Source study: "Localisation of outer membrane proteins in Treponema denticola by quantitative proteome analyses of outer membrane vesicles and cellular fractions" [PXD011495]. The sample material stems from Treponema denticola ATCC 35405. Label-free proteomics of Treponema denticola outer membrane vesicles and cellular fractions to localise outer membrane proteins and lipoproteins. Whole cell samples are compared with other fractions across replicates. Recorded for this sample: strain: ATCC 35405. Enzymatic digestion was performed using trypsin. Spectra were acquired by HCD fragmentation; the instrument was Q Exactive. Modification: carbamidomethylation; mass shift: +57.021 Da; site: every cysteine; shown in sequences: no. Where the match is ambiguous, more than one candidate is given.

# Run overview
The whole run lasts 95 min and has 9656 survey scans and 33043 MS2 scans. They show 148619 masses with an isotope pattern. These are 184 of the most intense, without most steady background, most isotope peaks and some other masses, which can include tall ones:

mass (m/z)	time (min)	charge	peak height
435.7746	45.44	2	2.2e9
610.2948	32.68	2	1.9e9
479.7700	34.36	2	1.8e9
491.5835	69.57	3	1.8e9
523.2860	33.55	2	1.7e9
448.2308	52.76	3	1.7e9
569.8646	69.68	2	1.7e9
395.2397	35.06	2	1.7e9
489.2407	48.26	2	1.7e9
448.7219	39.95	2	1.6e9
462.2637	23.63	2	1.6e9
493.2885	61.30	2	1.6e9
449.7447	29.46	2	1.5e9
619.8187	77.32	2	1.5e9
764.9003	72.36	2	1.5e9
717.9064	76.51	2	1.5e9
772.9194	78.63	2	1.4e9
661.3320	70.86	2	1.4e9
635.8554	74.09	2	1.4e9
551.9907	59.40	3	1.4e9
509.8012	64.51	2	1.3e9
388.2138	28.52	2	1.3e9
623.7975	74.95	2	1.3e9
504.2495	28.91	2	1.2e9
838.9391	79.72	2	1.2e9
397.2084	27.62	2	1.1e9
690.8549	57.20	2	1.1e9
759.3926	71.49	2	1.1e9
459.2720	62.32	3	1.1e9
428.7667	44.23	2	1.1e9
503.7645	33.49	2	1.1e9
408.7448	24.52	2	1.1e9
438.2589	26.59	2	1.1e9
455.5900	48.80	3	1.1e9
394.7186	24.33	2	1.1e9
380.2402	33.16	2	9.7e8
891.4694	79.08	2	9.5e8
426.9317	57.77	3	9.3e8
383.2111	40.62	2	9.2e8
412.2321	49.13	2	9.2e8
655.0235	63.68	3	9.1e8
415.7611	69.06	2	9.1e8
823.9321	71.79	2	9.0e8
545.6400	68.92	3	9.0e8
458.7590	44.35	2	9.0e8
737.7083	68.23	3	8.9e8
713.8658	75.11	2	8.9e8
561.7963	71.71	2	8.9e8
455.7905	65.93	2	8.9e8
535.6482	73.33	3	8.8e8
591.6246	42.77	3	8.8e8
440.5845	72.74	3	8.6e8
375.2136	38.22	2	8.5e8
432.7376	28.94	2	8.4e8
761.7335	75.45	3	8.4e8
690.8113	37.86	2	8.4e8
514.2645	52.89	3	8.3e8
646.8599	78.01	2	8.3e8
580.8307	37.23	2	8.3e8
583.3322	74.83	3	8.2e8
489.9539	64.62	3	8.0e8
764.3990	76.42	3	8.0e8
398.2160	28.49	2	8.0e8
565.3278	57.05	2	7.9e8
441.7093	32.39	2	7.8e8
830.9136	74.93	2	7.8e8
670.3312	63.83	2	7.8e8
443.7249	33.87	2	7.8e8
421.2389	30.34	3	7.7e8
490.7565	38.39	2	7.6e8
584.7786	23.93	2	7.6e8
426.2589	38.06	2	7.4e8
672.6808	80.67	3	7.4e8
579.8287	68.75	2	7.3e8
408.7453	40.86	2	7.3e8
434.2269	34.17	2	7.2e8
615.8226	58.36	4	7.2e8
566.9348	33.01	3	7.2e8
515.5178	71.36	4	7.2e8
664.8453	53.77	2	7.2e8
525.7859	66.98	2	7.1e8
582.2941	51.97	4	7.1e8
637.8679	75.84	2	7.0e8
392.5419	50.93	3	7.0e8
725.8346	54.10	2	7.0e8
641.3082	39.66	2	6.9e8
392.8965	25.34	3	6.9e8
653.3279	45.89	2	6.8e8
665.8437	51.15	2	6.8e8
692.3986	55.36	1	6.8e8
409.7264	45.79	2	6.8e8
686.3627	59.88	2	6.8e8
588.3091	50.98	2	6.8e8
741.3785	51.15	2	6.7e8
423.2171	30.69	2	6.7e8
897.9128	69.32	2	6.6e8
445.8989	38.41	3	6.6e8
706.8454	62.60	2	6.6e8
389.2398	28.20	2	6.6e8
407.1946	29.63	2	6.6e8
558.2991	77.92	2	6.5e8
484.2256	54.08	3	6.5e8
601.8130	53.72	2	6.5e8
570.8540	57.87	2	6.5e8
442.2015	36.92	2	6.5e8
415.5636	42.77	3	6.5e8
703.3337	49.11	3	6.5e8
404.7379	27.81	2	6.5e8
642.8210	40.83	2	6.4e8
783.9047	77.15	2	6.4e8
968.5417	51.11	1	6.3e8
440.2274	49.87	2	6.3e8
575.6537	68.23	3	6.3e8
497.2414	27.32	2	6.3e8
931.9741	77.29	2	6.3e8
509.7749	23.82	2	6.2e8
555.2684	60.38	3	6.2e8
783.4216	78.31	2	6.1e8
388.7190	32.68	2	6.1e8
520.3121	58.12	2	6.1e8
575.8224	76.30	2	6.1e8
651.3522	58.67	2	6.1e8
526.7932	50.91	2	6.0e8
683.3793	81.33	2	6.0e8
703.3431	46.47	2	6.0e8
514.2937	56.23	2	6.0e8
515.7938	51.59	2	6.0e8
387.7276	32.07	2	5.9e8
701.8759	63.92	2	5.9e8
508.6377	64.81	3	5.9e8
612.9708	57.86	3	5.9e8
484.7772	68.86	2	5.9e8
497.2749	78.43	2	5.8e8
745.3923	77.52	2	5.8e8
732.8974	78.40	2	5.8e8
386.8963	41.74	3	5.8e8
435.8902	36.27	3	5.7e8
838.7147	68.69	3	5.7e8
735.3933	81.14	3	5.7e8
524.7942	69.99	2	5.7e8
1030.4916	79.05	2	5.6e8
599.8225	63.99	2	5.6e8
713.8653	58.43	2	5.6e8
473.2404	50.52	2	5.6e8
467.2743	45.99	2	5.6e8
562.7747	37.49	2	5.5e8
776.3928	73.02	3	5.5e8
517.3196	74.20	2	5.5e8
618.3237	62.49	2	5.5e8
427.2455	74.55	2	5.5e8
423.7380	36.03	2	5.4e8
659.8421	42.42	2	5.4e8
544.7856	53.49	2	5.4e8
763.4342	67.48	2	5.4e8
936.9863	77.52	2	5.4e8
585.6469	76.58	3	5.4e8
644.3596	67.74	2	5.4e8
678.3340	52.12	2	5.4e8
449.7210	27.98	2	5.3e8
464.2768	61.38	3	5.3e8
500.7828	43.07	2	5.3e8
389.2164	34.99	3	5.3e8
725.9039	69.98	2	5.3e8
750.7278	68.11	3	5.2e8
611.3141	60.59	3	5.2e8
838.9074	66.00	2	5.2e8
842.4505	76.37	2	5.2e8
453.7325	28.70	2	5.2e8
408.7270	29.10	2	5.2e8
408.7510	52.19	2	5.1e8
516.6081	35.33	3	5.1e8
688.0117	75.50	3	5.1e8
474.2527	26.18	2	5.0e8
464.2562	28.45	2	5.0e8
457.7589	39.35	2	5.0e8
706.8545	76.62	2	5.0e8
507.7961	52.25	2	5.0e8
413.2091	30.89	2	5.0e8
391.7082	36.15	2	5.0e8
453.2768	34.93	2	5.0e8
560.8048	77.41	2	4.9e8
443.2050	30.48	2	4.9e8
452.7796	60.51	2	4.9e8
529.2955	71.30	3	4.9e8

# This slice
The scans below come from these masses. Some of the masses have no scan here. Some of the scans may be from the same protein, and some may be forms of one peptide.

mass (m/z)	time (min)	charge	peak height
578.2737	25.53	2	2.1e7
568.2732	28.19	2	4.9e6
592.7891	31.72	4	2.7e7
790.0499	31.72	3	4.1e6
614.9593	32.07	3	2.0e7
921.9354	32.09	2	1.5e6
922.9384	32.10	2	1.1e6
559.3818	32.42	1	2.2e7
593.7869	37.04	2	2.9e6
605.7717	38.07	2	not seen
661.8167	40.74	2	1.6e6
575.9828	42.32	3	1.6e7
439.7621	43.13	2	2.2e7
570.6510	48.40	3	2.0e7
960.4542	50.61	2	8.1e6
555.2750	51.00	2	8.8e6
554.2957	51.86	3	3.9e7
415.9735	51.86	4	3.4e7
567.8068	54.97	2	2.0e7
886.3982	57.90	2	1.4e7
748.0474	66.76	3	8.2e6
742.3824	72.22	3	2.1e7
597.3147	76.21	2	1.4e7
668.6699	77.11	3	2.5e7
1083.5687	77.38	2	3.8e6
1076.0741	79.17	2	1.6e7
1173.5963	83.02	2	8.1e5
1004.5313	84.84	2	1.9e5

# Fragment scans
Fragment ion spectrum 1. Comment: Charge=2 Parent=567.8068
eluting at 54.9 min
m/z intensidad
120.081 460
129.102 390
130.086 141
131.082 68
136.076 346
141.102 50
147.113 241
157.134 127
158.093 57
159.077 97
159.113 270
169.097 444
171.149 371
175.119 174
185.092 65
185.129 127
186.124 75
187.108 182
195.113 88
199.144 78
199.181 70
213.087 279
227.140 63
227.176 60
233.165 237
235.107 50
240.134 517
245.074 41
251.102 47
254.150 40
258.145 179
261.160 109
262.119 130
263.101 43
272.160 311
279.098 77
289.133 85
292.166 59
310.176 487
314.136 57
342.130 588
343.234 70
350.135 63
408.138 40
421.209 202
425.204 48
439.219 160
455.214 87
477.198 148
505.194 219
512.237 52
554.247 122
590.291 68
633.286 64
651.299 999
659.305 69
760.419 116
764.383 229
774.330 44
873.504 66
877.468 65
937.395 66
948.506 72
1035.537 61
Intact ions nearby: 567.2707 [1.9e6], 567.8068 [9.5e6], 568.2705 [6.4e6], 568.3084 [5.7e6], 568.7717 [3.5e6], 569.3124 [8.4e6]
Peak identities: y1-H2O 129.102, y1-NH3 130.086, SA-CO internal 131.082, imm(Y) 136.076, y1 147.113, AL-CO internal 157.134, SA internal 159.077, a2 159.113, b2-H2O 169.097, PD-CO internal 185.092, AL internal 185.129, b2 187.108, LL-CO internal 199.181, PD internal 213.087, LL internal 227.176, b3-H2O 240.134, SAL-H2O internal 254.150, b3 258.145, SAL internal 272.160, y2-H2O 292.166, y2 310.176, PDE internal 342.130, DEY internal 408.138, y3-H2O 421.209, y3 439.219, LPDE internal 455.214, PDEY internal 505.194, y4 554.247, y5-H2O 633.286, y5 651.299, y6 764.383, y7 877.468, y8 948.506, y9 1035.537
Proposed peptide: VSALLPDEYK
Reliability: confident
Close rivals: none in contention
Source protein: VWFA domain-containing protein (TDE_2694, Q73J82)

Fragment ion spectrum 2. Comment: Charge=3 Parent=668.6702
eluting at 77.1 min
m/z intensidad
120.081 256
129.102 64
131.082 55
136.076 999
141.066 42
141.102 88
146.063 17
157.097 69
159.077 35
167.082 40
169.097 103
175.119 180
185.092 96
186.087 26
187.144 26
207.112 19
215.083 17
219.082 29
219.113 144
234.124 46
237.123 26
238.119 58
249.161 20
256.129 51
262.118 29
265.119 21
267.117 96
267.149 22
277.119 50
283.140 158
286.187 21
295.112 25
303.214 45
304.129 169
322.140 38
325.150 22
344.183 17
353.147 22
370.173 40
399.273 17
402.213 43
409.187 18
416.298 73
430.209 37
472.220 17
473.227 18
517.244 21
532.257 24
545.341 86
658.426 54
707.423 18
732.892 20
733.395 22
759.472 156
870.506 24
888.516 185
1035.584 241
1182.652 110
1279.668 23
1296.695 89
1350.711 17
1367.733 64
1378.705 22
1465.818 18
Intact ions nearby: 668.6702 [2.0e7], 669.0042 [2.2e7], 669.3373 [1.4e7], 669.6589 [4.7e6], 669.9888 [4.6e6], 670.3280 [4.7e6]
Peak identities: imm(F) 120.081, a2 131.082, imm(Y) 136.076, b2-H2O 141.066, PA-CO internal 141.102, SP-CO internal 157.097, b2 159.077, SP-H2O internal 167.082, PA internal 169.097, y1 175.119, SP internal 185.092, AN internal 186.087, MS internal 219.082, NF-CO internal 234.124, TY-CO internal 237.123, SPA-H2O internal 238.119, SPA internal 256.129, NF internal 262.118, TY internal 265.119, YM-CO internal 267.117, FE internal 277.119, PAN internal 283.140, y2-NH3 286.187, YM internal 295.112, y2 303.214, b3-H2O 304.129, b3 322.140, ETI internal 344.183, SPAN internal 370.173, y3-NH3 399.273, NFF internal 409.187, y3 416.298, PANF internal 430.209, ETIE internal 473.227, y4 545.341, y5 658.426, y12^2+ 732.892, y12^2+ iso1 733.395, y6 759.472, y7-H2O 870.506, y7 888.516, y8 1035.584, y9 1182.652, y10-NH3 1279.668, y10 1296.695, y11-NH3 1350.711, y11 1367.733
Proposed peptide: GTYMSPANFFETIEIKR
Reliability: confident
Close rivals: none in contention
Source protein: VWFA domain-containing protein (TDE_2694, Q73J82)

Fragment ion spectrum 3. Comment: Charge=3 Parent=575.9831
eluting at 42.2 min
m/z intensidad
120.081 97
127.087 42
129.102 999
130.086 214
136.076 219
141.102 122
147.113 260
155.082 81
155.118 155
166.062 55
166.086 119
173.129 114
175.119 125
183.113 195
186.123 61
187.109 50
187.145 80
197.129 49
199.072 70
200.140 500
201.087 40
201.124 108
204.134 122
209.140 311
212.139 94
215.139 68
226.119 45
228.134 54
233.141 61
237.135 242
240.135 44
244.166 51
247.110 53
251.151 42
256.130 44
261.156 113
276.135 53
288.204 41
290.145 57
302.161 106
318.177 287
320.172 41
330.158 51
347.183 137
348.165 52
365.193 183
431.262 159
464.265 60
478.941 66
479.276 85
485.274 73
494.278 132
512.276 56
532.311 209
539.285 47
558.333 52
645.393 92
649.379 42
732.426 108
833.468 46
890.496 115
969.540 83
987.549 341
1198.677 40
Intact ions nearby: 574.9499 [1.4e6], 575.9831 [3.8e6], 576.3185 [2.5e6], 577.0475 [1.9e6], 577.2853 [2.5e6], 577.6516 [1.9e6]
Peak identities: PG-CO internal 127.087, y1-H2O 129.102, y1-NH3 130.086, y1 147.113, PG internal 155.082, SL-CO internal 173.129, SL-H2O internal 183.113, y2-H2O 186.123, y2-NH3 187.109, LT-CO internal 187.145, LT-H2O internal 197.129, a2 200.140, SL internal 201.124, y2 204.134, HV-CO internal 209.140, LT internal 215.139, b2 228.134, HV internal 237.135, VM[Oxidation] internal 247.110, IH internal 251.151, PGT internal 256.130, y3 261.156, y4 318.177, b3-H2O 347.183, b3-NH3 348.165, b3 365.193, y5 431.262, b4 464.265, y11-H2O^2+ 485.274, y11^2+ 494.278, y6 532.311, y7 645.393, y8 732.426, y9 833.468, y10 890.496, y11-H2O 969.540, y11 987.549, y13-CH4SO 1198.677
Proposed peptide: NIHVM[Oxidation]KPGTSLTLGGGK
Reliability: confident
Close rivals: none in contention
Source protein: VWFA domain-containing protein (TDE_2694, Q73J82)

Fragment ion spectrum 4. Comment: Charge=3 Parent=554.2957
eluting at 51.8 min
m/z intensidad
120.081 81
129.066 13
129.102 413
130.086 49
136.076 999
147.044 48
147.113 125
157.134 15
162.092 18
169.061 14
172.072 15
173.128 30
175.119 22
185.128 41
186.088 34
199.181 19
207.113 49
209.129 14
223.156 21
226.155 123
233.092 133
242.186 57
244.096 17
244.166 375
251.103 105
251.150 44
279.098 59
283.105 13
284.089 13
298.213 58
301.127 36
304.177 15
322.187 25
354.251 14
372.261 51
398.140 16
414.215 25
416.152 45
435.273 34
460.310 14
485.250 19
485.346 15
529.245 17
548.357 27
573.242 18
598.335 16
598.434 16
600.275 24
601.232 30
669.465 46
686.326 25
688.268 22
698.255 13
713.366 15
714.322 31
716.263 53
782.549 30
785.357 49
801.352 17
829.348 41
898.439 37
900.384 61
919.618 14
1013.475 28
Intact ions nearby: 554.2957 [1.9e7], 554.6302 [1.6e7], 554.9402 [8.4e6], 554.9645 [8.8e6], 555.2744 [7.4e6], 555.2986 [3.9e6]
Peak identities: y1-H2O 129.102, y1-NH3 130.086, imm(Y) 136.076, y1 147.113, LA-CO internal 157.134, LA internal 185.128, GQ internal 186.088, HL-CO internal 223.156, y2-H2O 226.155, LK internal 242.186, y2 244.166, a2 251.103, HL internal 251.150, b2 279.098, LAI internal 298.213, YH internal 301.127, HLA internal 322.187, y3-H2O 354.251, y3 372.261, YHL internal 414.215, HLAI internal 435.273, y8^2+ 460.310, YHLA internal 485.250, y4 485.346, DYHL internal 529.245, y5 598.434, y6 669.465, y7 782.549, y8 919.618
Proposed peptide: YDGQDYHLAILKPK
Reliability: confident
Close rivals: none in contention
Source protein: VWFA domain-containing protein (TDE_2694, Q73J82)

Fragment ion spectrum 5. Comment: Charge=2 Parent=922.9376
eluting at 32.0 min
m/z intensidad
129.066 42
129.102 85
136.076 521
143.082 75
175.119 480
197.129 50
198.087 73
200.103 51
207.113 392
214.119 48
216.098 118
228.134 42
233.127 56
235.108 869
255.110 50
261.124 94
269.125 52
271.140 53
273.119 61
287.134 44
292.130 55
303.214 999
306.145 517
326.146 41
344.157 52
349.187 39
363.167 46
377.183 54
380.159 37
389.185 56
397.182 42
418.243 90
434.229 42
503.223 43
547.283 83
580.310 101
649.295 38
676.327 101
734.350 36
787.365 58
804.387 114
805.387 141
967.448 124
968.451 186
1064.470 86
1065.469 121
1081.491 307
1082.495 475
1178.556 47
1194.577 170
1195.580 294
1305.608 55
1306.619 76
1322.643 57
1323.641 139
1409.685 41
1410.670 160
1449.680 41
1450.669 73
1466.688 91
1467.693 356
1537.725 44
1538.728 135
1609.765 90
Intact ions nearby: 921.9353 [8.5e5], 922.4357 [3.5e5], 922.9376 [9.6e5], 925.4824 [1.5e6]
Peak identities: AG internal 129.066, imm(Y) 136.076, AA internal 143.082, y1 175.119, SQ-H2O internal 198.087, AAG internal 200.103, a2 207.113, AAA internal 214.119, SQ internal 216.098, IN internal 228.134, b2 235.108, GSQ-H2O internal 255.110, AAAG internal 271.140, GSQ internal 273.119, AAGS internal 287.134, YQ internal 292.130, y2 303.214, b3 306.145, AGSQ internal 344.157, a4 349.187, b4 377.183, y3 418.243, b6-H2O 503.223, y4 547.283, b7 649.295, y5 676.327, y6-NH3 787.365, y6 804.387, y6 iso1 805.387, y7 967.448, y7 iso1 968.451, y8-NH3 1064.470, y8-NH3 iso1 1065.469, y8 1081.491, y8 iso1 1082.495, y9 1194.577, y9 iso1 1195.580, y10-NH3 1305.608, y10-NH3 iso1 1306.619, y10 1322.643, y10 iso1 1323.641, y12 1466.688, y12 iso1 1467.693, y13 1537.725, y13 iso1 1538.728
Proposed peptide: YAAAGSQINYQEEDKR at M+2
Reliability: probable
Close rivals: none in contention
Source protein: VWFA domain-containing protein (TDE_2694, Q73J82)

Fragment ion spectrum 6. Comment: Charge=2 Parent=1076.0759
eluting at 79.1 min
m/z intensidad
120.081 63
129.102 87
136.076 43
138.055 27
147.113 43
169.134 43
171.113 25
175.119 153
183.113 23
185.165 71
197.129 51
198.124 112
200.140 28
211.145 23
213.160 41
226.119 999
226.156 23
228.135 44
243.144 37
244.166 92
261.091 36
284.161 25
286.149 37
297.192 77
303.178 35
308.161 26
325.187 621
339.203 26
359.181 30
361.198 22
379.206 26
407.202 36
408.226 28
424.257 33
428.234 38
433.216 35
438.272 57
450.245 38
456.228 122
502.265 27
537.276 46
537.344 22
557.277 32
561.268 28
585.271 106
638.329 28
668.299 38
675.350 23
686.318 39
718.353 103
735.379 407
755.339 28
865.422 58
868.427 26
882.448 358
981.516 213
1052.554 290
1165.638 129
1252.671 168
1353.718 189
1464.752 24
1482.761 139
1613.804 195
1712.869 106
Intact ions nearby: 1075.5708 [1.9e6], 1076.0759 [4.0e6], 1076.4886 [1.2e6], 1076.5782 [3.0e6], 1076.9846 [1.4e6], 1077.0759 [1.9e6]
Peak identities: imm(F) 120.081, AV internal 171.113, y1 175.119, a2 185.165, PQ-CO internal 198.124, QV-CO internal 200.140, LP internal 211.145, b2 213.160, PQ internal 226.119, QV internal 228.135, ME internal 261.091, y2-NH3 286.149, y2 303.178, PQV internal 325.187, LPQ internal 339.203, y3-NH3 433.216, b4 438.272, y3 450.245, PQVM internal 456.228, y4 537.276, b5 537.344, PTSFQ internal 561.268, PQVME internal 585.271, y5 638.329, PQVMET internal 686.318, y6-NH3 718.353, y6 735.379, y7-NH3 865.422, y7 882.448, y8 981.516, y9 1052.554, y10 1165.638, y11 1252.671, y12 1353.718, y13-H2O 1464.752, y13 1482.761, y14 1613.804, y15 1712.869
Proposed peptide: VLPQVMETSLAVFPTSFQR at M+1
Reliability: confident
Close rivals: none in contention
Source protein: VWFA domain-containing protein (TDE_2694, Q73J82)

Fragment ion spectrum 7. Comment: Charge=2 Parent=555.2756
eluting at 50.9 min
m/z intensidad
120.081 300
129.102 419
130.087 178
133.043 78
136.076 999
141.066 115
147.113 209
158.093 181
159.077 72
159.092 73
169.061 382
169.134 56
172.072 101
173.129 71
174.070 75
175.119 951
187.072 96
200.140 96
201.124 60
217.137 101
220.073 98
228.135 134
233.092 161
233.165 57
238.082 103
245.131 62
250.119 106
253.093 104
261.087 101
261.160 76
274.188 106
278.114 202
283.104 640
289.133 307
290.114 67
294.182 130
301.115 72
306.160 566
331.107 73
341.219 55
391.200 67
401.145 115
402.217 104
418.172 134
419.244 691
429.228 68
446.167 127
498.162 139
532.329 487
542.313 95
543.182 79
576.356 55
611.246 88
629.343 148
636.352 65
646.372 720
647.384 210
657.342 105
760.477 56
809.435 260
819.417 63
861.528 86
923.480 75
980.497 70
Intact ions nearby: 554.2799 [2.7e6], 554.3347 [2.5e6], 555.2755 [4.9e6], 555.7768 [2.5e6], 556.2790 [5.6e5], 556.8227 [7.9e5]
Peak identities: imm(Y) 136.076, y1-NH3 158.093, a2 159.077, b2-H2O 169.061, GN internal 172.072, y1 175.119, b2 187.072, NI-CO internal 200.140, IM-CO internal 217.137, NI internal 228.135, IM internal 245.131, NY-CO internal 250.119, NY internal 278.114, b3-H2O 283.104, y2-NH3 289.133, b3 301.115, y2 306.160, NII internal 341.219, YNI internal 391.200, y3-NH3 402.217, y3 419.244, b4-H2O 446.167, y4 532.329, y5-NH3 629.343, y5 646.372, y6 809.435, y7 923.480, y8 980.497
Proposed peptide: EGNYNIIMR
Reliability: confident
Close rivals: none in contention
Source protein: VWFA domain-containing protein (TDE_2694, Q73J82)

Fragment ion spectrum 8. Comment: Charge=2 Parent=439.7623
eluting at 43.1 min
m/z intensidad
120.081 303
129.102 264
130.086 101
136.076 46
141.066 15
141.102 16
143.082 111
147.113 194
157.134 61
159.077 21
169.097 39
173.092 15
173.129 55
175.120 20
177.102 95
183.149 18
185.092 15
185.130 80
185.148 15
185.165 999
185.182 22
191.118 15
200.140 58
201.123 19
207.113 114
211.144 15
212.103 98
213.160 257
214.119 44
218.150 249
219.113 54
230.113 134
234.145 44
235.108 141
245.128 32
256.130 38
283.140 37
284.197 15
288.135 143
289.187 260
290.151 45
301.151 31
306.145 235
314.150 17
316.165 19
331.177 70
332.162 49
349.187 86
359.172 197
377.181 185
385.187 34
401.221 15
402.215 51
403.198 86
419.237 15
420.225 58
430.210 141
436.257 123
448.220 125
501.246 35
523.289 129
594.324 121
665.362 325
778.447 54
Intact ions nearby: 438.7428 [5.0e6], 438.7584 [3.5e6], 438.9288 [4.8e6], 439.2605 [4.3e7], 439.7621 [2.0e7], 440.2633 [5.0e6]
Peak identities: imm(F) 120.081, y1-H2O 129.102, y1-NH3 130.086, AS-H2O internal 141.066, AA internal 143.082, y1 147.113, LA-CO internal 157.134, AS internal 159.077, LA internal 185.130, a2 185.165, FA-CO internal 191.118, y2-H2O 200.140, y2-NH3 201.123, SF-CO internal 207.113, AAS-H2O internal 212.103, b2 213.160, y2 218.150, FA internal 219.113, AAS internal 230.113, SF internal 235.108, b3 284.197, ASF-H2O internal 288.135, y3 289.187, FAA internal 290.151, ASF internal 306.145, AASF internal 377.181, y4 436.257, y5 523.289, y6 594.324, y7 665.362, y8 778.447
Proposed peptide: VLAASFAAK at M+1
Reliability: confident
Close rivals: none in contention
Source protein: VWFA domain-containing protein (TDE_2694, Q73J82)

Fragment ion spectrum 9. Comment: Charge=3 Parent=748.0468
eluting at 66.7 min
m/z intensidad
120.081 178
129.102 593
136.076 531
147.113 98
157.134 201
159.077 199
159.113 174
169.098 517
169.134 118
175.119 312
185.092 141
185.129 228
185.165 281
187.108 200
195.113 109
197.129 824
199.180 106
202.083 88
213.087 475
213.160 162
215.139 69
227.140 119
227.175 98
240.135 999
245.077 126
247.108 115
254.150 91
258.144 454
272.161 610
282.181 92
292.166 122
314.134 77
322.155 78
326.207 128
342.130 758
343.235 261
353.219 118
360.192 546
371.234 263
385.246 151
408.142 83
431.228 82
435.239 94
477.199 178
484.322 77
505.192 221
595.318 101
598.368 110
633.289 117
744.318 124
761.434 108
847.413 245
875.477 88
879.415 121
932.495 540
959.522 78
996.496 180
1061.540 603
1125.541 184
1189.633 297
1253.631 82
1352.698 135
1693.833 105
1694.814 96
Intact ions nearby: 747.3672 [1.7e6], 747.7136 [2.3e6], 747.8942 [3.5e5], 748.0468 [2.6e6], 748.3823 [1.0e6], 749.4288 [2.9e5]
Peak identities: imm(Y) 136.076, a2 159.113, b2-H2O 169.098, y1 175.119, b2 187.108, b3-H2O 240.135, SAL-H2O internal 254.150, b3 258.144, SAL internal 272.161, y2 322.155, PDE internal 342.130, a4 343.235, b4-H2O 353.219, b4 371.234, SALL internal 385.246, DEY internal 408.142, y3 435.239, y4-CH4SO 484.322, PDEY internal 505.192, y5-CH4SO 598.368, PDEYK internal 633.289, y6-CH4SO 761.434, b15^2+ 847.413, y7-CH4SO 875.477, y14^2+ 879.415, y8-CH4SO 932.495, y8 996.496, y9-CH4SO 1061.540, y9 1125.541, y10-CH4SO 1189.633, y10 1253.631, y11-CH4SO 1352.698, y14-CH4SO 1693.833
Proposed peptide: VSALLPDEYKEGNYNIIM[Oxidation]R at M+1
Reliability: confident
Close rivals: none in contention
Source protein: VWFA domain-containing protein (TDE_2694, Q73J82)

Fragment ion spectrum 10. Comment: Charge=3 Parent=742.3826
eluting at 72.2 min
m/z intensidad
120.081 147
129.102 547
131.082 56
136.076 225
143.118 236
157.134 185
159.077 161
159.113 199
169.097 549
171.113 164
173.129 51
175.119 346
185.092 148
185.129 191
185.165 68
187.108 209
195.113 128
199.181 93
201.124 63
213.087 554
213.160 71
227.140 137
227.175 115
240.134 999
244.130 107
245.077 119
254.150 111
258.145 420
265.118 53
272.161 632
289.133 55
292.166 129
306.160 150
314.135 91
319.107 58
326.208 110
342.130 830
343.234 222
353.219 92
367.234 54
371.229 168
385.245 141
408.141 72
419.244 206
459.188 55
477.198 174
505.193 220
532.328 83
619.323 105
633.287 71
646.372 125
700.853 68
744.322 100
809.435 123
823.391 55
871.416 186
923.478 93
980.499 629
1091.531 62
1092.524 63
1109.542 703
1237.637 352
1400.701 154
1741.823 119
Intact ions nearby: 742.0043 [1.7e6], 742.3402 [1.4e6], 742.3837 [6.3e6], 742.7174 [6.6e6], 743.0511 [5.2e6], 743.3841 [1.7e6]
Relative to scan 1, the neutral mass is about 1090.53 Da heavier. Recurring here: that scan's b2 and b3. Shifted by that mass: scan 1's y1 to 1237.637 (y10 here), y2 to 1400.701 (y11 here), y5 to 1741.823 (y14 here).
Peak identities: SA-CO internal 131.082, imm(Y) 136.076, AL-CO internal 157.134, SA internal 159.077, a2 159.113, b2-H2O 169.097, y1 175.119, PD-CO internal 185.092, AL internal 185.129, b2 187.108, LL-CO internal 199.181, PD internal 213.087, LL internal 227.175, b3-H2O 240.134, DE internal 245.077, SAL-H2O internal 254.150, b3 258.145, SAL internal 272.161, y2-NH3 289.133, YK internal 292.166, y2 306.160, PDE internal 342.130, a4 343.234, b4-H2O 353.219, b4 371.229, SALL internal 385.245, DEY internal 408.141, y3 419.244, PDEY internal 505.193, y4 532.328, y10^2+ 619.323, PDEYK internal 633.287, y5 646.372, y11^2+ 700.853, y6 809.435, y14^2+ 871.416, y7 923.478, y8 980.499, y9-H2O 1091.531, y9-NH3 1092.524, y9 1109.542, y10 1237.637, y11 1400.701, y14 1741.823
Proposed peptide: VSALLPDEYKEGNYNIIMR
Reliability: confident
Close rivals: none in contention
Source protein: VWFA domain-containing protein (TDE_2694, Q73J82)

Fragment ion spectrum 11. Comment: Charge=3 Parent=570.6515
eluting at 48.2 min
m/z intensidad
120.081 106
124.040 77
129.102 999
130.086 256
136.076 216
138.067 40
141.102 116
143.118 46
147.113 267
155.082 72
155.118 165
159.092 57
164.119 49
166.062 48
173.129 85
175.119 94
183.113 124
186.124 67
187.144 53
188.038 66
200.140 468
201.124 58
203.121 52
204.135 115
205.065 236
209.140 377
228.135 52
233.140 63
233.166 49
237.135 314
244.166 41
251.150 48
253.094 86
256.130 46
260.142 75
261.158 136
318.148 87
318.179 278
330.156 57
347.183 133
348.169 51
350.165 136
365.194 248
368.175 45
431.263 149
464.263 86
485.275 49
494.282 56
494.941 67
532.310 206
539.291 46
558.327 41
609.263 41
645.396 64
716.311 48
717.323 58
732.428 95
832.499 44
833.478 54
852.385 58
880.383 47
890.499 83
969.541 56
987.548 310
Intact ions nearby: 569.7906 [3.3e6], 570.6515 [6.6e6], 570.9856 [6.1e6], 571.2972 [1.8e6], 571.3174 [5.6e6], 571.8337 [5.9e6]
Relative to scan 3, this peptide measures about 15.99 Da lighter. Shared peaks include scan 3's y5, y6, y7, y8, y9, y10, y11 and y11^2+.
Peak identities: y1-H2O 129.102, y1-NH3 130.086, y1 147.113, PG internal 155.082, SL-CO internal 173.129, SL-H2O internal 183.113, y2-H2O 186.124, a2 200.140, SL internal 201.124, y2 204.135, HV-CO internal 209.140, b2 228.135, HV internal 237.135, IH internal 251.150, PGT internal 256.130, MK internal 260.142, y3 261.158, y4 318.179, b3-H2O 347.183, b3-NH3 348.169, b3 365.194, HVM internal 368.175, y5 431.263, b4 464.263, y11-H2O^2+ 485.275, y11^2+ 494.282, y15^3+ 494.941, y6 532.310, y12^2+ 558.327, y7 645.396, y8 732.428, y9 833.478, y10 890.499, y11-H2O 969.541, y11 987.548
Proposed peptide: NIHVMKPGTSLTLGGGK
Reliability: confident
Close rivals: none in contention
Source protein: VWFA domain-containing protein (TDE_2694, Q73J82)

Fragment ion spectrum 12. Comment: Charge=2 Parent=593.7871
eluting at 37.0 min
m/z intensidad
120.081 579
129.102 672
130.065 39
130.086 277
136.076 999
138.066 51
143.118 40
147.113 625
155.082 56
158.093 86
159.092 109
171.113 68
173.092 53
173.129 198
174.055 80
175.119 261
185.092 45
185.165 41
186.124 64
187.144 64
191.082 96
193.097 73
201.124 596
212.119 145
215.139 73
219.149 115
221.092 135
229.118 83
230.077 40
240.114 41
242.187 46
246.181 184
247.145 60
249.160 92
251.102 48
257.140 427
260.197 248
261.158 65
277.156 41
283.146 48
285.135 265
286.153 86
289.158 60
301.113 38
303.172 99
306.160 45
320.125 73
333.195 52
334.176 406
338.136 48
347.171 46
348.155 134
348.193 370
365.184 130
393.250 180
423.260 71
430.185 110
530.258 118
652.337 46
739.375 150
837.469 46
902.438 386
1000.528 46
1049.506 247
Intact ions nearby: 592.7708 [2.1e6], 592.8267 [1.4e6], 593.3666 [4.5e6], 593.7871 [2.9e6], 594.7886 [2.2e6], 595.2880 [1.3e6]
Peak identities: imm(F) 120.081, imm(Y) 136.076, y1-NH3 158.093, y1 175.119, a2 257.140, b2 285.135, y2-NH3 286.153, YSS-H2O internal 320.125, YSS internal 338.136, b3-H2O 430.185, y5 652.337, y6 739.375, y7 902.438, y8 1049.506
Proposed peptide: HFYSSYVQR
Reliability: confident
Close rivals: none in contention
Source protein: Conserved domain protein (TDE_1725, Q73LY7)

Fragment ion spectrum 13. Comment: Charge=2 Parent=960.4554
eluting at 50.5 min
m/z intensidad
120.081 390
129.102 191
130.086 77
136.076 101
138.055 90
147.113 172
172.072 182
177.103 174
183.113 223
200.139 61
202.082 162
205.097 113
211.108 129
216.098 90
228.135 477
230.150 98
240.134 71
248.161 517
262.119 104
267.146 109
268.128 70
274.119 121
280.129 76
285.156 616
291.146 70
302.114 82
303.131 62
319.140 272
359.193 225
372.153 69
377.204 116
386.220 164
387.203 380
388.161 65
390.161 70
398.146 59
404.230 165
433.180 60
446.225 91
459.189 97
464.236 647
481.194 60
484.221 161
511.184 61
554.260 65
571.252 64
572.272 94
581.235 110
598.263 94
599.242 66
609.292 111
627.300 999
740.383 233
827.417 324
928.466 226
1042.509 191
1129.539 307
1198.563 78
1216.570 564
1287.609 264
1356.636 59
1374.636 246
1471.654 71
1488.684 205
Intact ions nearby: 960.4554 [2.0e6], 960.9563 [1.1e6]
Peak identities: imm(F) 120.081, y1-H2O 129.102, y1-NH3 130.086, imm(Y) 136.076, y1 147.113, NG internal 172.072, GF-CO internal 177.103, a2 200.139, NS internal 202.082, GF internal 205.097, b2-NH3 211.108, NT internal 216.098, b2 228.135, y2-H2O 230.150, y2 248.161, FN internal 262.119, b3-H2O 267.146, b3-NH3 268.128, b3 285.156, SNT internal 303.131, NGF internal 319.140, y3-H2O 359.193, y3 377.204, SSNT internal 390.161, NGFN internal 433.180, y4-H2O 446.225, y4 464.236, YSET internal 481.194, y5-H2O 609.292, y5 627.300, y6 740.383, y7 827.417, y8 928.466, y9 1042.509, y10 1129.539, y11-H2O 1198.563, y11 1216.570, y12 1287.609, y13-H2O 1356.636, y13 1374.636, y14-NH3 1471.654, y14 1488.684
Proposed peptide: LNGFNSASSNTSIYSETK
Reliability: confident
Close rivals: none in contention
Source protein: VWFA domain-containing protein (TDE_2694, Q73J82)

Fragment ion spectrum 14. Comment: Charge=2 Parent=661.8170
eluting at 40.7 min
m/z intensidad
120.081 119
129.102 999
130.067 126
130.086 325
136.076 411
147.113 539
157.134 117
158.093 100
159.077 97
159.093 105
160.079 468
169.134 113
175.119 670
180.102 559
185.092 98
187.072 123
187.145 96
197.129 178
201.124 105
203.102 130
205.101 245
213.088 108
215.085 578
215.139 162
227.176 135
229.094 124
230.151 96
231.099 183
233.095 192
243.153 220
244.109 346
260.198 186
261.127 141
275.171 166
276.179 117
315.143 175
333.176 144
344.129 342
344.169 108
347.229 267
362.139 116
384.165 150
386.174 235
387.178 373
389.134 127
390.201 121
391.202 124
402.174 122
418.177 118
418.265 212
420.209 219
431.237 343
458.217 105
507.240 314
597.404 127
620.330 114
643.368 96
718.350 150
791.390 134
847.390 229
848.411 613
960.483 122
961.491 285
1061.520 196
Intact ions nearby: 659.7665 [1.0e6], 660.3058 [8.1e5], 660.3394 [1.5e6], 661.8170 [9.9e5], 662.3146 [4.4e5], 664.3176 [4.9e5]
Peak identities: y1-H2O 129.102, y1-NH3 130.086, y1 147.113, a2 205.101, b2-H2O 215.085, GGN internal 229.094, b2 233.095, y3 333.176, b3-H2O 344.129, b3 362.139, y4 420.209, y5 507.240, y6 620.330, y8 791.390, y9 848.411, y10 961.491
Proposed peptide: MTELGGNLSSGEK
Reliability: confident
Close rivals: none in contention
Source protein: ABC transporter, ATP-binding/permease protein (TDE_2558, Q73K07)

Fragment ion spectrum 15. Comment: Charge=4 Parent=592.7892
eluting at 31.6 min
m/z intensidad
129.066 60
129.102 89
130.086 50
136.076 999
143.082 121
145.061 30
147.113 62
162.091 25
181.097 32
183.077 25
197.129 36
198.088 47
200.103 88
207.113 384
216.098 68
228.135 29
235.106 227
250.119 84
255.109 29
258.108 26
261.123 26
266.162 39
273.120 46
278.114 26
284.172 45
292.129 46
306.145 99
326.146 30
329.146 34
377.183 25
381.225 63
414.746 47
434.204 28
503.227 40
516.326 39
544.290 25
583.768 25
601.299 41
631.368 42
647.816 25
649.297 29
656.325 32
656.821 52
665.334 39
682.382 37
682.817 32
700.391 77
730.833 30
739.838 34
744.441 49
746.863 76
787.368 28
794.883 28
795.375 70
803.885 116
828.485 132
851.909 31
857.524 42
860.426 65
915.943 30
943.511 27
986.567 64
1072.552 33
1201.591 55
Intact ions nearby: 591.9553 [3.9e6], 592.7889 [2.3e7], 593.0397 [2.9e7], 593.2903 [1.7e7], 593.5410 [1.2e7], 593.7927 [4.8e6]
Peak identities: AG internal 129.066, y1-H2O 129.102, y1-NH3 130.086, imm(Y) 136.076, AA internal 143.082, GS internal 145.061, y1 147.113, SQ-H2O internal 198.088, AAG internal 200.103, a2 207.113, SQ internal 216.098, IN internal 228.135, b2 235.106, NY-CO internal 250.119, GSQ-H2O internal 255.109, QE internal 258.108, YP internal 261.123, y2-H2O 266.162, GSQ internal 273.120, NY internal 278.114, y2 284.172, YQ internal 292.129, b3 306.145, b4 377.183, y3 381.225, y6^2+ 414.746, b5 434.204, b6-H2O 503.227, y4 544.290, y9^2+ 601.299, b7 649.297, y10-H2O^2+ 656.325, y10-NH3^2+ 656.821, y10^2+ 665.334, y5 700.391, y11^2+ 746.863, y12-H2O^2+ 794.883, y12-NH3^2+ 795.375, y12^2+ 803.885, y6 828.485, y13-NH3^2+ 851.909, y13^2+ 860.426, y14-NH3^2+ 915.943, y7 943.511, y8 1072.552, y9 1201.591
Proposed peptide: YAAAGSQINYQEEDKRYPHK
Reliability: confident
Close rivals: none in contention
Source protein: VWFA domain-containing protein (TDE_2694, Q73J82)

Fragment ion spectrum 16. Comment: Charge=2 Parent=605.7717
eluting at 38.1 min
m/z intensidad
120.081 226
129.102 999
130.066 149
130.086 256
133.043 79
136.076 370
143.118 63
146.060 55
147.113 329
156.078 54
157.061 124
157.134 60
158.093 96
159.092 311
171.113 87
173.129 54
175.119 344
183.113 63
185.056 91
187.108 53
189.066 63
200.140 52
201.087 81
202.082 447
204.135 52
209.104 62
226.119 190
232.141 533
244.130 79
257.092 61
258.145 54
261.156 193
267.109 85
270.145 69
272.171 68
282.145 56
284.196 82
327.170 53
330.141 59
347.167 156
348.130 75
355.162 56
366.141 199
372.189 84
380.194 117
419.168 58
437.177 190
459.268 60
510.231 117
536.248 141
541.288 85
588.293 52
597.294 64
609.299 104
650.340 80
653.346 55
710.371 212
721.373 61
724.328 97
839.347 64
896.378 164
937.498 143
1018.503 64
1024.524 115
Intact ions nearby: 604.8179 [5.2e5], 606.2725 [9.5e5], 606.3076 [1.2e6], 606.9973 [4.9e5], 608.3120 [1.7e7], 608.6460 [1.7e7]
Peak identities: none made
Proposed peptide: no reliable match

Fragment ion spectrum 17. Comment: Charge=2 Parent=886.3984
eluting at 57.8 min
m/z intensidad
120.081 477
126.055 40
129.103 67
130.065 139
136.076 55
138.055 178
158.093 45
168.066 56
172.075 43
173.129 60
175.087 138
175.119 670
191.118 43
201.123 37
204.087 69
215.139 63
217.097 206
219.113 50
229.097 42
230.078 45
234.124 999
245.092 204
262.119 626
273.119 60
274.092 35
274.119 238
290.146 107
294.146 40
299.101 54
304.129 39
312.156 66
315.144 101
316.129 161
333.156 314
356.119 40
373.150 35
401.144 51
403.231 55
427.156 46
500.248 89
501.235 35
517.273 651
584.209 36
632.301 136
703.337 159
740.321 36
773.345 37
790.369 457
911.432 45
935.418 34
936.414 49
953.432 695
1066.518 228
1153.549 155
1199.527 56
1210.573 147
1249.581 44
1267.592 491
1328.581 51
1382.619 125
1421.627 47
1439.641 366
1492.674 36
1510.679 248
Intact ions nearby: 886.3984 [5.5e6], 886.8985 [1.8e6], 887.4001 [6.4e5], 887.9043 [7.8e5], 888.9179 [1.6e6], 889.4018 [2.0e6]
Peak identities: imm(F) 120.081, imm(Y) 136.076, y1-NH3 158.093, SI-CO internal 173.129, y1 175.119, FA-CO internal 191.118, SI internal 201.123, FA internal 219.113, DN internal 230.078, a2 234.124, b2-NH3 245.092, b2 262.119, y2-NH3 273.119, y2 290.146, b3-H2O 315.144, b3-NH3 316.129, b3 333.156, b4-NH3 373.150, y3 403.231, y4-NH3 500.248, y4 517.273, y5 632.301, y6 703.337, y7-NH3 773.345, y7 790.369, y8-H2O 935.418, y8-NH3 936.414, y8 953.432, y9 1066.518, y10 1153.549, y11 1210.573, y12-H2O 1249.581, y12 1267.592, y13 1382.619, y14-H2O 1421.627, y14 1439.641, y15-H2O 1492.674, y15 1510.679
Proposed peptide: NFAGDGGSIYSADNLDR
Reliability: confident
Close rivals: none in contention
Source protein: VWFA domain-containing protein (TDE_2694, Q73J82)

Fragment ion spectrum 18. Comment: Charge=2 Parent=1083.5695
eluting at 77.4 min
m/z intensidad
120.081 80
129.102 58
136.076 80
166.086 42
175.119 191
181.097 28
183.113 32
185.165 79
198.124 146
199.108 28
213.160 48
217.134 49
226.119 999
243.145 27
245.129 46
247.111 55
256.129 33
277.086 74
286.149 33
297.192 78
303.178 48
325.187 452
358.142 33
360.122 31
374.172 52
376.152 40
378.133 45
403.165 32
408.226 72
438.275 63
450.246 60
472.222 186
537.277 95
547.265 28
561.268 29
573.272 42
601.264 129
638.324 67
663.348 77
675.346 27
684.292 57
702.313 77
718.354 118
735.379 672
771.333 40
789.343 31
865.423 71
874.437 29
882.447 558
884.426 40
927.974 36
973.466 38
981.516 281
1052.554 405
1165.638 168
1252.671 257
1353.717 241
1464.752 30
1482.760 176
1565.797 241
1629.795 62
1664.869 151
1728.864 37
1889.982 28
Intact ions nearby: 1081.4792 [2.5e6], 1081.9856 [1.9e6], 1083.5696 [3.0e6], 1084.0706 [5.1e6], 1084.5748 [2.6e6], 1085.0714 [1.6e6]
Peak identities: imm(F) 120.081, y1 175.119, PT-H2O internal 181.097, a2 185.165, PQ-CO internal 198.124, PT internal 199.108, b2 213.160, FP-CO internal 217.134, PQ internal 226.119, FP internal 245.129, VM[Oxidation] internal 247.111, M[Oxidation]E internal 277.086, y2-NH3 286.149, y2 303.178, PQV internal 325.187, VM[Oxidation]E-H2O internal 358.142, M[Oxidation]ET-H2O internal 360.122, VM[Oxidation]E internal 376.152, M[Oxidation]ET internal 378.133, b4 438.275, y3 450.246, PQVM[Oxidation] internal 472.222, y4 537.277, PTSFQ internal 561.268, PQVM[Oxidation]E internal 601.264, y5 638.324, PQVM[Oxidation]ET internal 702.313, y6-NH3 718.354, y6 735.379, y7-NH3 865.423, y7 882.447, y8 981.516, y9 1052.554, y10 1165.638, y11 1252.671, y12 1353.717, y13-H2O 1464.752, y13 1482.760, y14-CH4SO 1565.797, y14 1629.795, y15-CH4SO 1664.869, y15 1728.864, y17-CH4SO 1889.982
Proposed peptide: VLPQVM[Oxidation]ETSLAVFPTSFQR
Reliability: confident
Close rivals: none in contention
Source protein: VWFA domain-containing protein (TDE_2694, Q73J82)

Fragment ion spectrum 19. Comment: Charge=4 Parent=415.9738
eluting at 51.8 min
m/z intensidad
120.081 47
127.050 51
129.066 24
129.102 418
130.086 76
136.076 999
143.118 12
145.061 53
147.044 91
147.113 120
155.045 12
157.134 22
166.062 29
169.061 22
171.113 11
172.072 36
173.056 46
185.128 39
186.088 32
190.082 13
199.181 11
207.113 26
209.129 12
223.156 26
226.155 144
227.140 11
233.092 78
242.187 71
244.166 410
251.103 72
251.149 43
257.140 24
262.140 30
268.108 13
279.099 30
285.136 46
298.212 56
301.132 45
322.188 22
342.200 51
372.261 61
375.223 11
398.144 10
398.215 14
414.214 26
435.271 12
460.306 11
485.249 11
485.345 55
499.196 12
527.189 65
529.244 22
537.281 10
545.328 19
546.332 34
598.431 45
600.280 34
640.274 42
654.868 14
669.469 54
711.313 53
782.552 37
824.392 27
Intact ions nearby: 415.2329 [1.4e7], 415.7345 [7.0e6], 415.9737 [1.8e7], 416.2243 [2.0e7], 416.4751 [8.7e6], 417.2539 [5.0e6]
The same neutral mass as scan 4, in a different charge state and at about the same time. Recurring here: that scan's y1, y2, y3, y4, y5, y6, y7 and y8^2+.
Peak identities: y1-H2O 129.102, y1-NH3 130.086, imm(Y) 136.076, DG-CO internal 145.061, y1 147.113, LA-CO internal 157.134, DG internal 173.056, LA internal 185.128, GQ internal 186.088, HL-CO internal 223.156, y2-H2O 226.155, y2-NH3 227.140, LK internal 242.187, y2 244.166, a2 251.103, HL internal 251.149, b2 279.099, LAI internal 298.212, YH internal 301.132, HLA internal 322.188, y3 372.261, YHL internal 414.214, HLAI internal 435.271, y8^2+ 460.306, YHLA internal 485.249, y4 485.345, DYHL internal 529.244, y5 598.431, y11-NH3^2+ 654.868, y6 669.469, y7 782.552
Proposed peptide: YDGQDYHLAILKPK
Reliability: confident
Close rivals: none in contention
Source protein: VWFA domain-containing protein (TDE_2694, Q73J82)

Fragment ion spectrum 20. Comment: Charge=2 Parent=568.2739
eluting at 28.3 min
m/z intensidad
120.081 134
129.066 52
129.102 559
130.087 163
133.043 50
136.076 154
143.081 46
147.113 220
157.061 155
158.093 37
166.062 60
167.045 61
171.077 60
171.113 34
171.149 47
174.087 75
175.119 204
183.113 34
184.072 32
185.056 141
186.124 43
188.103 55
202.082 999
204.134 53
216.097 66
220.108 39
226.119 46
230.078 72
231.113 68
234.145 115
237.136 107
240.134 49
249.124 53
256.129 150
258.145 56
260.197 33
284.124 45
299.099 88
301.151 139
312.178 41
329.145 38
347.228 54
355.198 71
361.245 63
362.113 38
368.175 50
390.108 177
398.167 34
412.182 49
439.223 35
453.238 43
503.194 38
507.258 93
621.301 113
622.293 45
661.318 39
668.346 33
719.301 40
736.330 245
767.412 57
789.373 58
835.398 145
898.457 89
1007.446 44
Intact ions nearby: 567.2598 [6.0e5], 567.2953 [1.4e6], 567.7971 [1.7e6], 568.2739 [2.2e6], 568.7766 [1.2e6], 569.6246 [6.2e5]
Peak identities: y1-H2O 129.102, y1-NH3 130.087, imm(C(cam)) 133.043, y1 147.113, a2 174.087, b2-H2O 184.072, b2-NH3 185.056, b2 202.082, N[Deamidated]N internal 230.078, y2 234.145, b3-NH3 284.124, b3 301.151, VN[Deamidated]N internal 329.145, y3 347.228, N[Deamidated]NC internal 390.108, N[Deamidated]NCI internal 503.194, y4 507.258, y5 621.301, y6-NH3 719.301, y6 736.330, y7 835.398
Proposed peptide: SNVVN[Deamidated]NCISK
Reliability: possible
Close rivals: SNVVNN[Deamidated]CISK (unlikely)
Source protein: VWFA domain-containing protein (TDE_2694, Q73J82)

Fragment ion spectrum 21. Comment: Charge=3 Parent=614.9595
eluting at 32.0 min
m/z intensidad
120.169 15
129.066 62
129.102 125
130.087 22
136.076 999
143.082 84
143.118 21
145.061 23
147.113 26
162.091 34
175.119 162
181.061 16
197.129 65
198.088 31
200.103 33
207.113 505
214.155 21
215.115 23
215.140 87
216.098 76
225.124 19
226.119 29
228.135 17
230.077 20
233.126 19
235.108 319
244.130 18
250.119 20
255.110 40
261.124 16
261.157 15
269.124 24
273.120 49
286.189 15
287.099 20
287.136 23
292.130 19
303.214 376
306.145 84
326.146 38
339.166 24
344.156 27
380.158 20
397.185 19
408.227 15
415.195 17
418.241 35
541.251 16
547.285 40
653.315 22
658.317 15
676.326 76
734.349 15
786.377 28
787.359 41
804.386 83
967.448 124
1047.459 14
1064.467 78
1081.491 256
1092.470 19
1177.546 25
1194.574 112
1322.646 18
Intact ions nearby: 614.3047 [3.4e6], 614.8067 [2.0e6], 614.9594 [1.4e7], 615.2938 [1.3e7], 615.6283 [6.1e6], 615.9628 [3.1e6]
Against scan 15, the neutral mass is about 525.27 Da lighter. Recurring here: scan 15's b2 and b3. Moved by the same mass: scan 15's y5 to 175.119 (y1 here), y6 to 303.214 (y2 here), y7 to 418.241 (y3 here), y8 to 547.285 (y4 here), y9 to 676.326 (y5 here).
Peak identities: AG internal 129.066, imm(Y) 136.076, AA internal 143.082, GS internal 145.061, y1 175.119, SQ-H2O internal 198.088, AAG internal 200.103, a2 207.113, SQ internal 216.098, IN internal 228.135, b2 235.108, DK internal 244.130, GSQ-H2O internal 255.110, GSQ internal 273.120, y2-NH3 286.189, AAGS internal 287.136, YQ internal 292.130, y2 303.214, b3 306.145, AGSQ internal 344.156, y3 418.241, y8^2+ 541.251, y4 547.285, y5-H2O 658.317, y5 676.326, y6-H2O 786.377, y6-NH3 787.359, y6 804.386, y7 967.448, y8-NH3 1064.467, y8 1081.491, y9-NH3 1177.546, y9 1194.574, y10 1322.646
Proposed peptide: YAAAGSQINYQEEDKR
Reliability: confident
Close rivals: none in contention
Source protein: VWFA domain-containing protein (TDE_2694, Q73J82)

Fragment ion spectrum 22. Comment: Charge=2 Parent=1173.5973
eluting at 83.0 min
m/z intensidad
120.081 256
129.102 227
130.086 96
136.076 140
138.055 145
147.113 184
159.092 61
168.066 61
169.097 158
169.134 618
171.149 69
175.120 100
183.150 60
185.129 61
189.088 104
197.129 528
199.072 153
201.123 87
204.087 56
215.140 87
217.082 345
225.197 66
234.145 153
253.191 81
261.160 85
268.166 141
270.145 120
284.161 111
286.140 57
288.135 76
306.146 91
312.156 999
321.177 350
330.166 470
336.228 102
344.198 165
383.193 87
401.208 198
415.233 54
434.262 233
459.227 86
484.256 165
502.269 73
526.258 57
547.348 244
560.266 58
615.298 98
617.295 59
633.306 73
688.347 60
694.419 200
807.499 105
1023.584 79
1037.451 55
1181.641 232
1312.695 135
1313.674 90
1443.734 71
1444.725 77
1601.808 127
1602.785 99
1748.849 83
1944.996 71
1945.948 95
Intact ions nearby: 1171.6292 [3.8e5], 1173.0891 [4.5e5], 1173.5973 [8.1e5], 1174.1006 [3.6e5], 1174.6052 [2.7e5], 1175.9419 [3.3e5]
Peak identities: imm(F) 120.081, y1-H2O 129.102, y1-NH3 130.086, y1 147.113, AP internal 169.097, PV-CO internal 169.134, IA internal 185.129, a2 189.088, PV internal 197.129, b2-H2O 199.072, LS internal 201.123, TI internal 215.140, b2 217.082, y2 234.145, LF internal 261.160, APV internal 268.166, FGT-H2O internal 288.135, FGT internal 306.146, b3-H2O 312.156, y3 321.177, b3 330.166, PVF internal 344.198, b4-H2O 383.193, b4 401.208, APVF internal 415.233, y4 434.262, PVFGT internal 502.269, y5 547.348, PVFGTM internal 633.306, y6 694.419, y7 807.499, y9 1023.584, y11 1181.641, y12 1312.695, y13 1443.734, y15 1601.808, y16 1748.849, y18 1944.996
Proposed peptide: DTIAPVFGTMMGTSELFLLSSK at M+1
Reliability: confident
Close rivals: none in contention
Source protein: Conserved domain protein (TDE_1725, Q73LY7)

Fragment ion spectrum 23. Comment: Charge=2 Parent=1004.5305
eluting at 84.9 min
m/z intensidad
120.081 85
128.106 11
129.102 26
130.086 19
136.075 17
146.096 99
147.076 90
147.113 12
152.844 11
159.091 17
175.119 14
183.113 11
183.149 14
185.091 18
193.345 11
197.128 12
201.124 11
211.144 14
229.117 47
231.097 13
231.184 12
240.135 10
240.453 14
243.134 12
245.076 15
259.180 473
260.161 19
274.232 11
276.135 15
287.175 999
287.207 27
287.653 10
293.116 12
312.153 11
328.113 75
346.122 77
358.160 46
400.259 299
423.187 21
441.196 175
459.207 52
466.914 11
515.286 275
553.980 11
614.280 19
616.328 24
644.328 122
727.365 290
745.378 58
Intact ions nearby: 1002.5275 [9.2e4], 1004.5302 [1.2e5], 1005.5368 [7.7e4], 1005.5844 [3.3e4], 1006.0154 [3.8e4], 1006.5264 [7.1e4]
Peak identities: none made
Proposed peptide: no reliable match

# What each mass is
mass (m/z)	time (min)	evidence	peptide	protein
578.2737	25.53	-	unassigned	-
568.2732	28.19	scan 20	SNVVN[Deamidated]NCISK (site uncertain)	VWFA domain-containing protein (Q73J82)
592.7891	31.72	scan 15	YAAAGSQINYQEEDKRYPHK	VWFA domain-containing protein (Q73J82)
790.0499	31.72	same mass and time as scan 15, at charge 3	YAAAGSQINYQEEDKRYPHK	VWFA domain-containing protein (Q73J82)
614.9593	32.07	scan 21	YAAAGSQINYQEEDKR	VWFA domain-containing protein (Q73J82)
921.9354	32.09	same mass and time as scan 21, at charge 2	YAAAGSQINYQEEDKR	VWFA domain-containing protein (Q73J82)
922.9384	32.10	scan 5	YAAAGSQINYQEEDKR at M+2	VWFA domain-containing protein (Q73J82)
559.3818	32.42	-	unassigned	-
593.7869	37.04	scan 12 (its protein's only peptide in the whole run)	HFYSSYVQR	Conserved domain protein (Q73LY7) (rests on one peptide)
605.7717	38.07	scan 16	unassigned	-
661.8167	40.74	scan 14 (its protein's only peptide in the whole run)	MTELGGNLSSGEK	ABC transporter, ATP-binding/permease protein (Q73K07) (rests on one peptide)
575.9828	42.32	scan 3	NIHVM[Oxidation]KPGTSLTLGGGK	VWFA domain-containing protein (Q73J82)
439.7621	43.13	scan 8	VLAASFAAK at M+1	VWFA domain-containing protein (Q73J82)
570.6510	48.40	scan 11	NIHVMKPGTSLTLGGGK	VWFA domain-containing protein (Q73J82)
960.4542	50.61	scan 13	LNGFNSASSNTSIYSETK	VWFA domain-containing protein (Q73J82)
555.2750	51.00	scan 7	EGNYNIIMR	VWFA domain-containing protein (Q73J82)
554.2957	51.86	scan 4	YDGQDYHLAILKPK	VWFA domain-containing protein (Q73J82)
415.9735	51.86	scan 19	YDGQDYHLAILKPK	VWFA domain-containing protein (Q73J82)
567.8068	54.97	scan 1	VSALLPDEYK	VWFA domain-containing protein (Q73J82)
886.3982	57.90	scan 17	NFAGDGGSIYSADNLDR	VWFA domain-containing protein (Q73J82)
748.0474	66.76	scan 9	VSALLPDEYKEGNYNIIM[Oxidation]R at M+1	VWFA domain-containing protein (Q73J82)
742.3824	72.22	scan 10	VSALLPDEYKEGNYNIIMR	VWFA domain-containing protein (Q73J82)
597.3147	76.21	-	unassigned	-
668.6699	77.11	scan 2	GTYMSPANFFETIEIKR	VWFA domain-containing protein (Q73J82)
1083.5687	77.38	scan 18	VLPQVM[Oxidation]ETSLAVFPTSFQR	VWFA domain-containing protein (Q73J82)
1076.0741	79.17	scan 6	VLPQVMETSLAVFPTSFQR at M+1	VWFA domain-containing protein (Q73J82)
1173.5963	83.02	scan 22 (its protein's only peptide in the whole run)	DTIAPVFGTMMGTSELFLLSSK at M+1	Conserved domain protein (Q73LY7) (rests on one peptide)
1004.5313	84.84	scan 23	unassigned	-

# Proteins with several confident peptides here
- Scans 1, 2, 3, 4, 5, 6, 7, 8, 9, 10, 11, 13, 15, 17, 18, 19, 20 and 21: 13 peptides of VWFA domain-containing protein (TDE_2694, Q73J82). These scans cover residues 423-441, 450-468, 510-529, 540-574, 589-597, 601-617, 638-654, 674-687 and 694-703 of its 740 residues.
- Scans 12 and 22: 2 peptides of Conserved domain protein (TDE_1725, Q73LY7). These scans cover residues 151-172 and 243-251 of its 294 residues.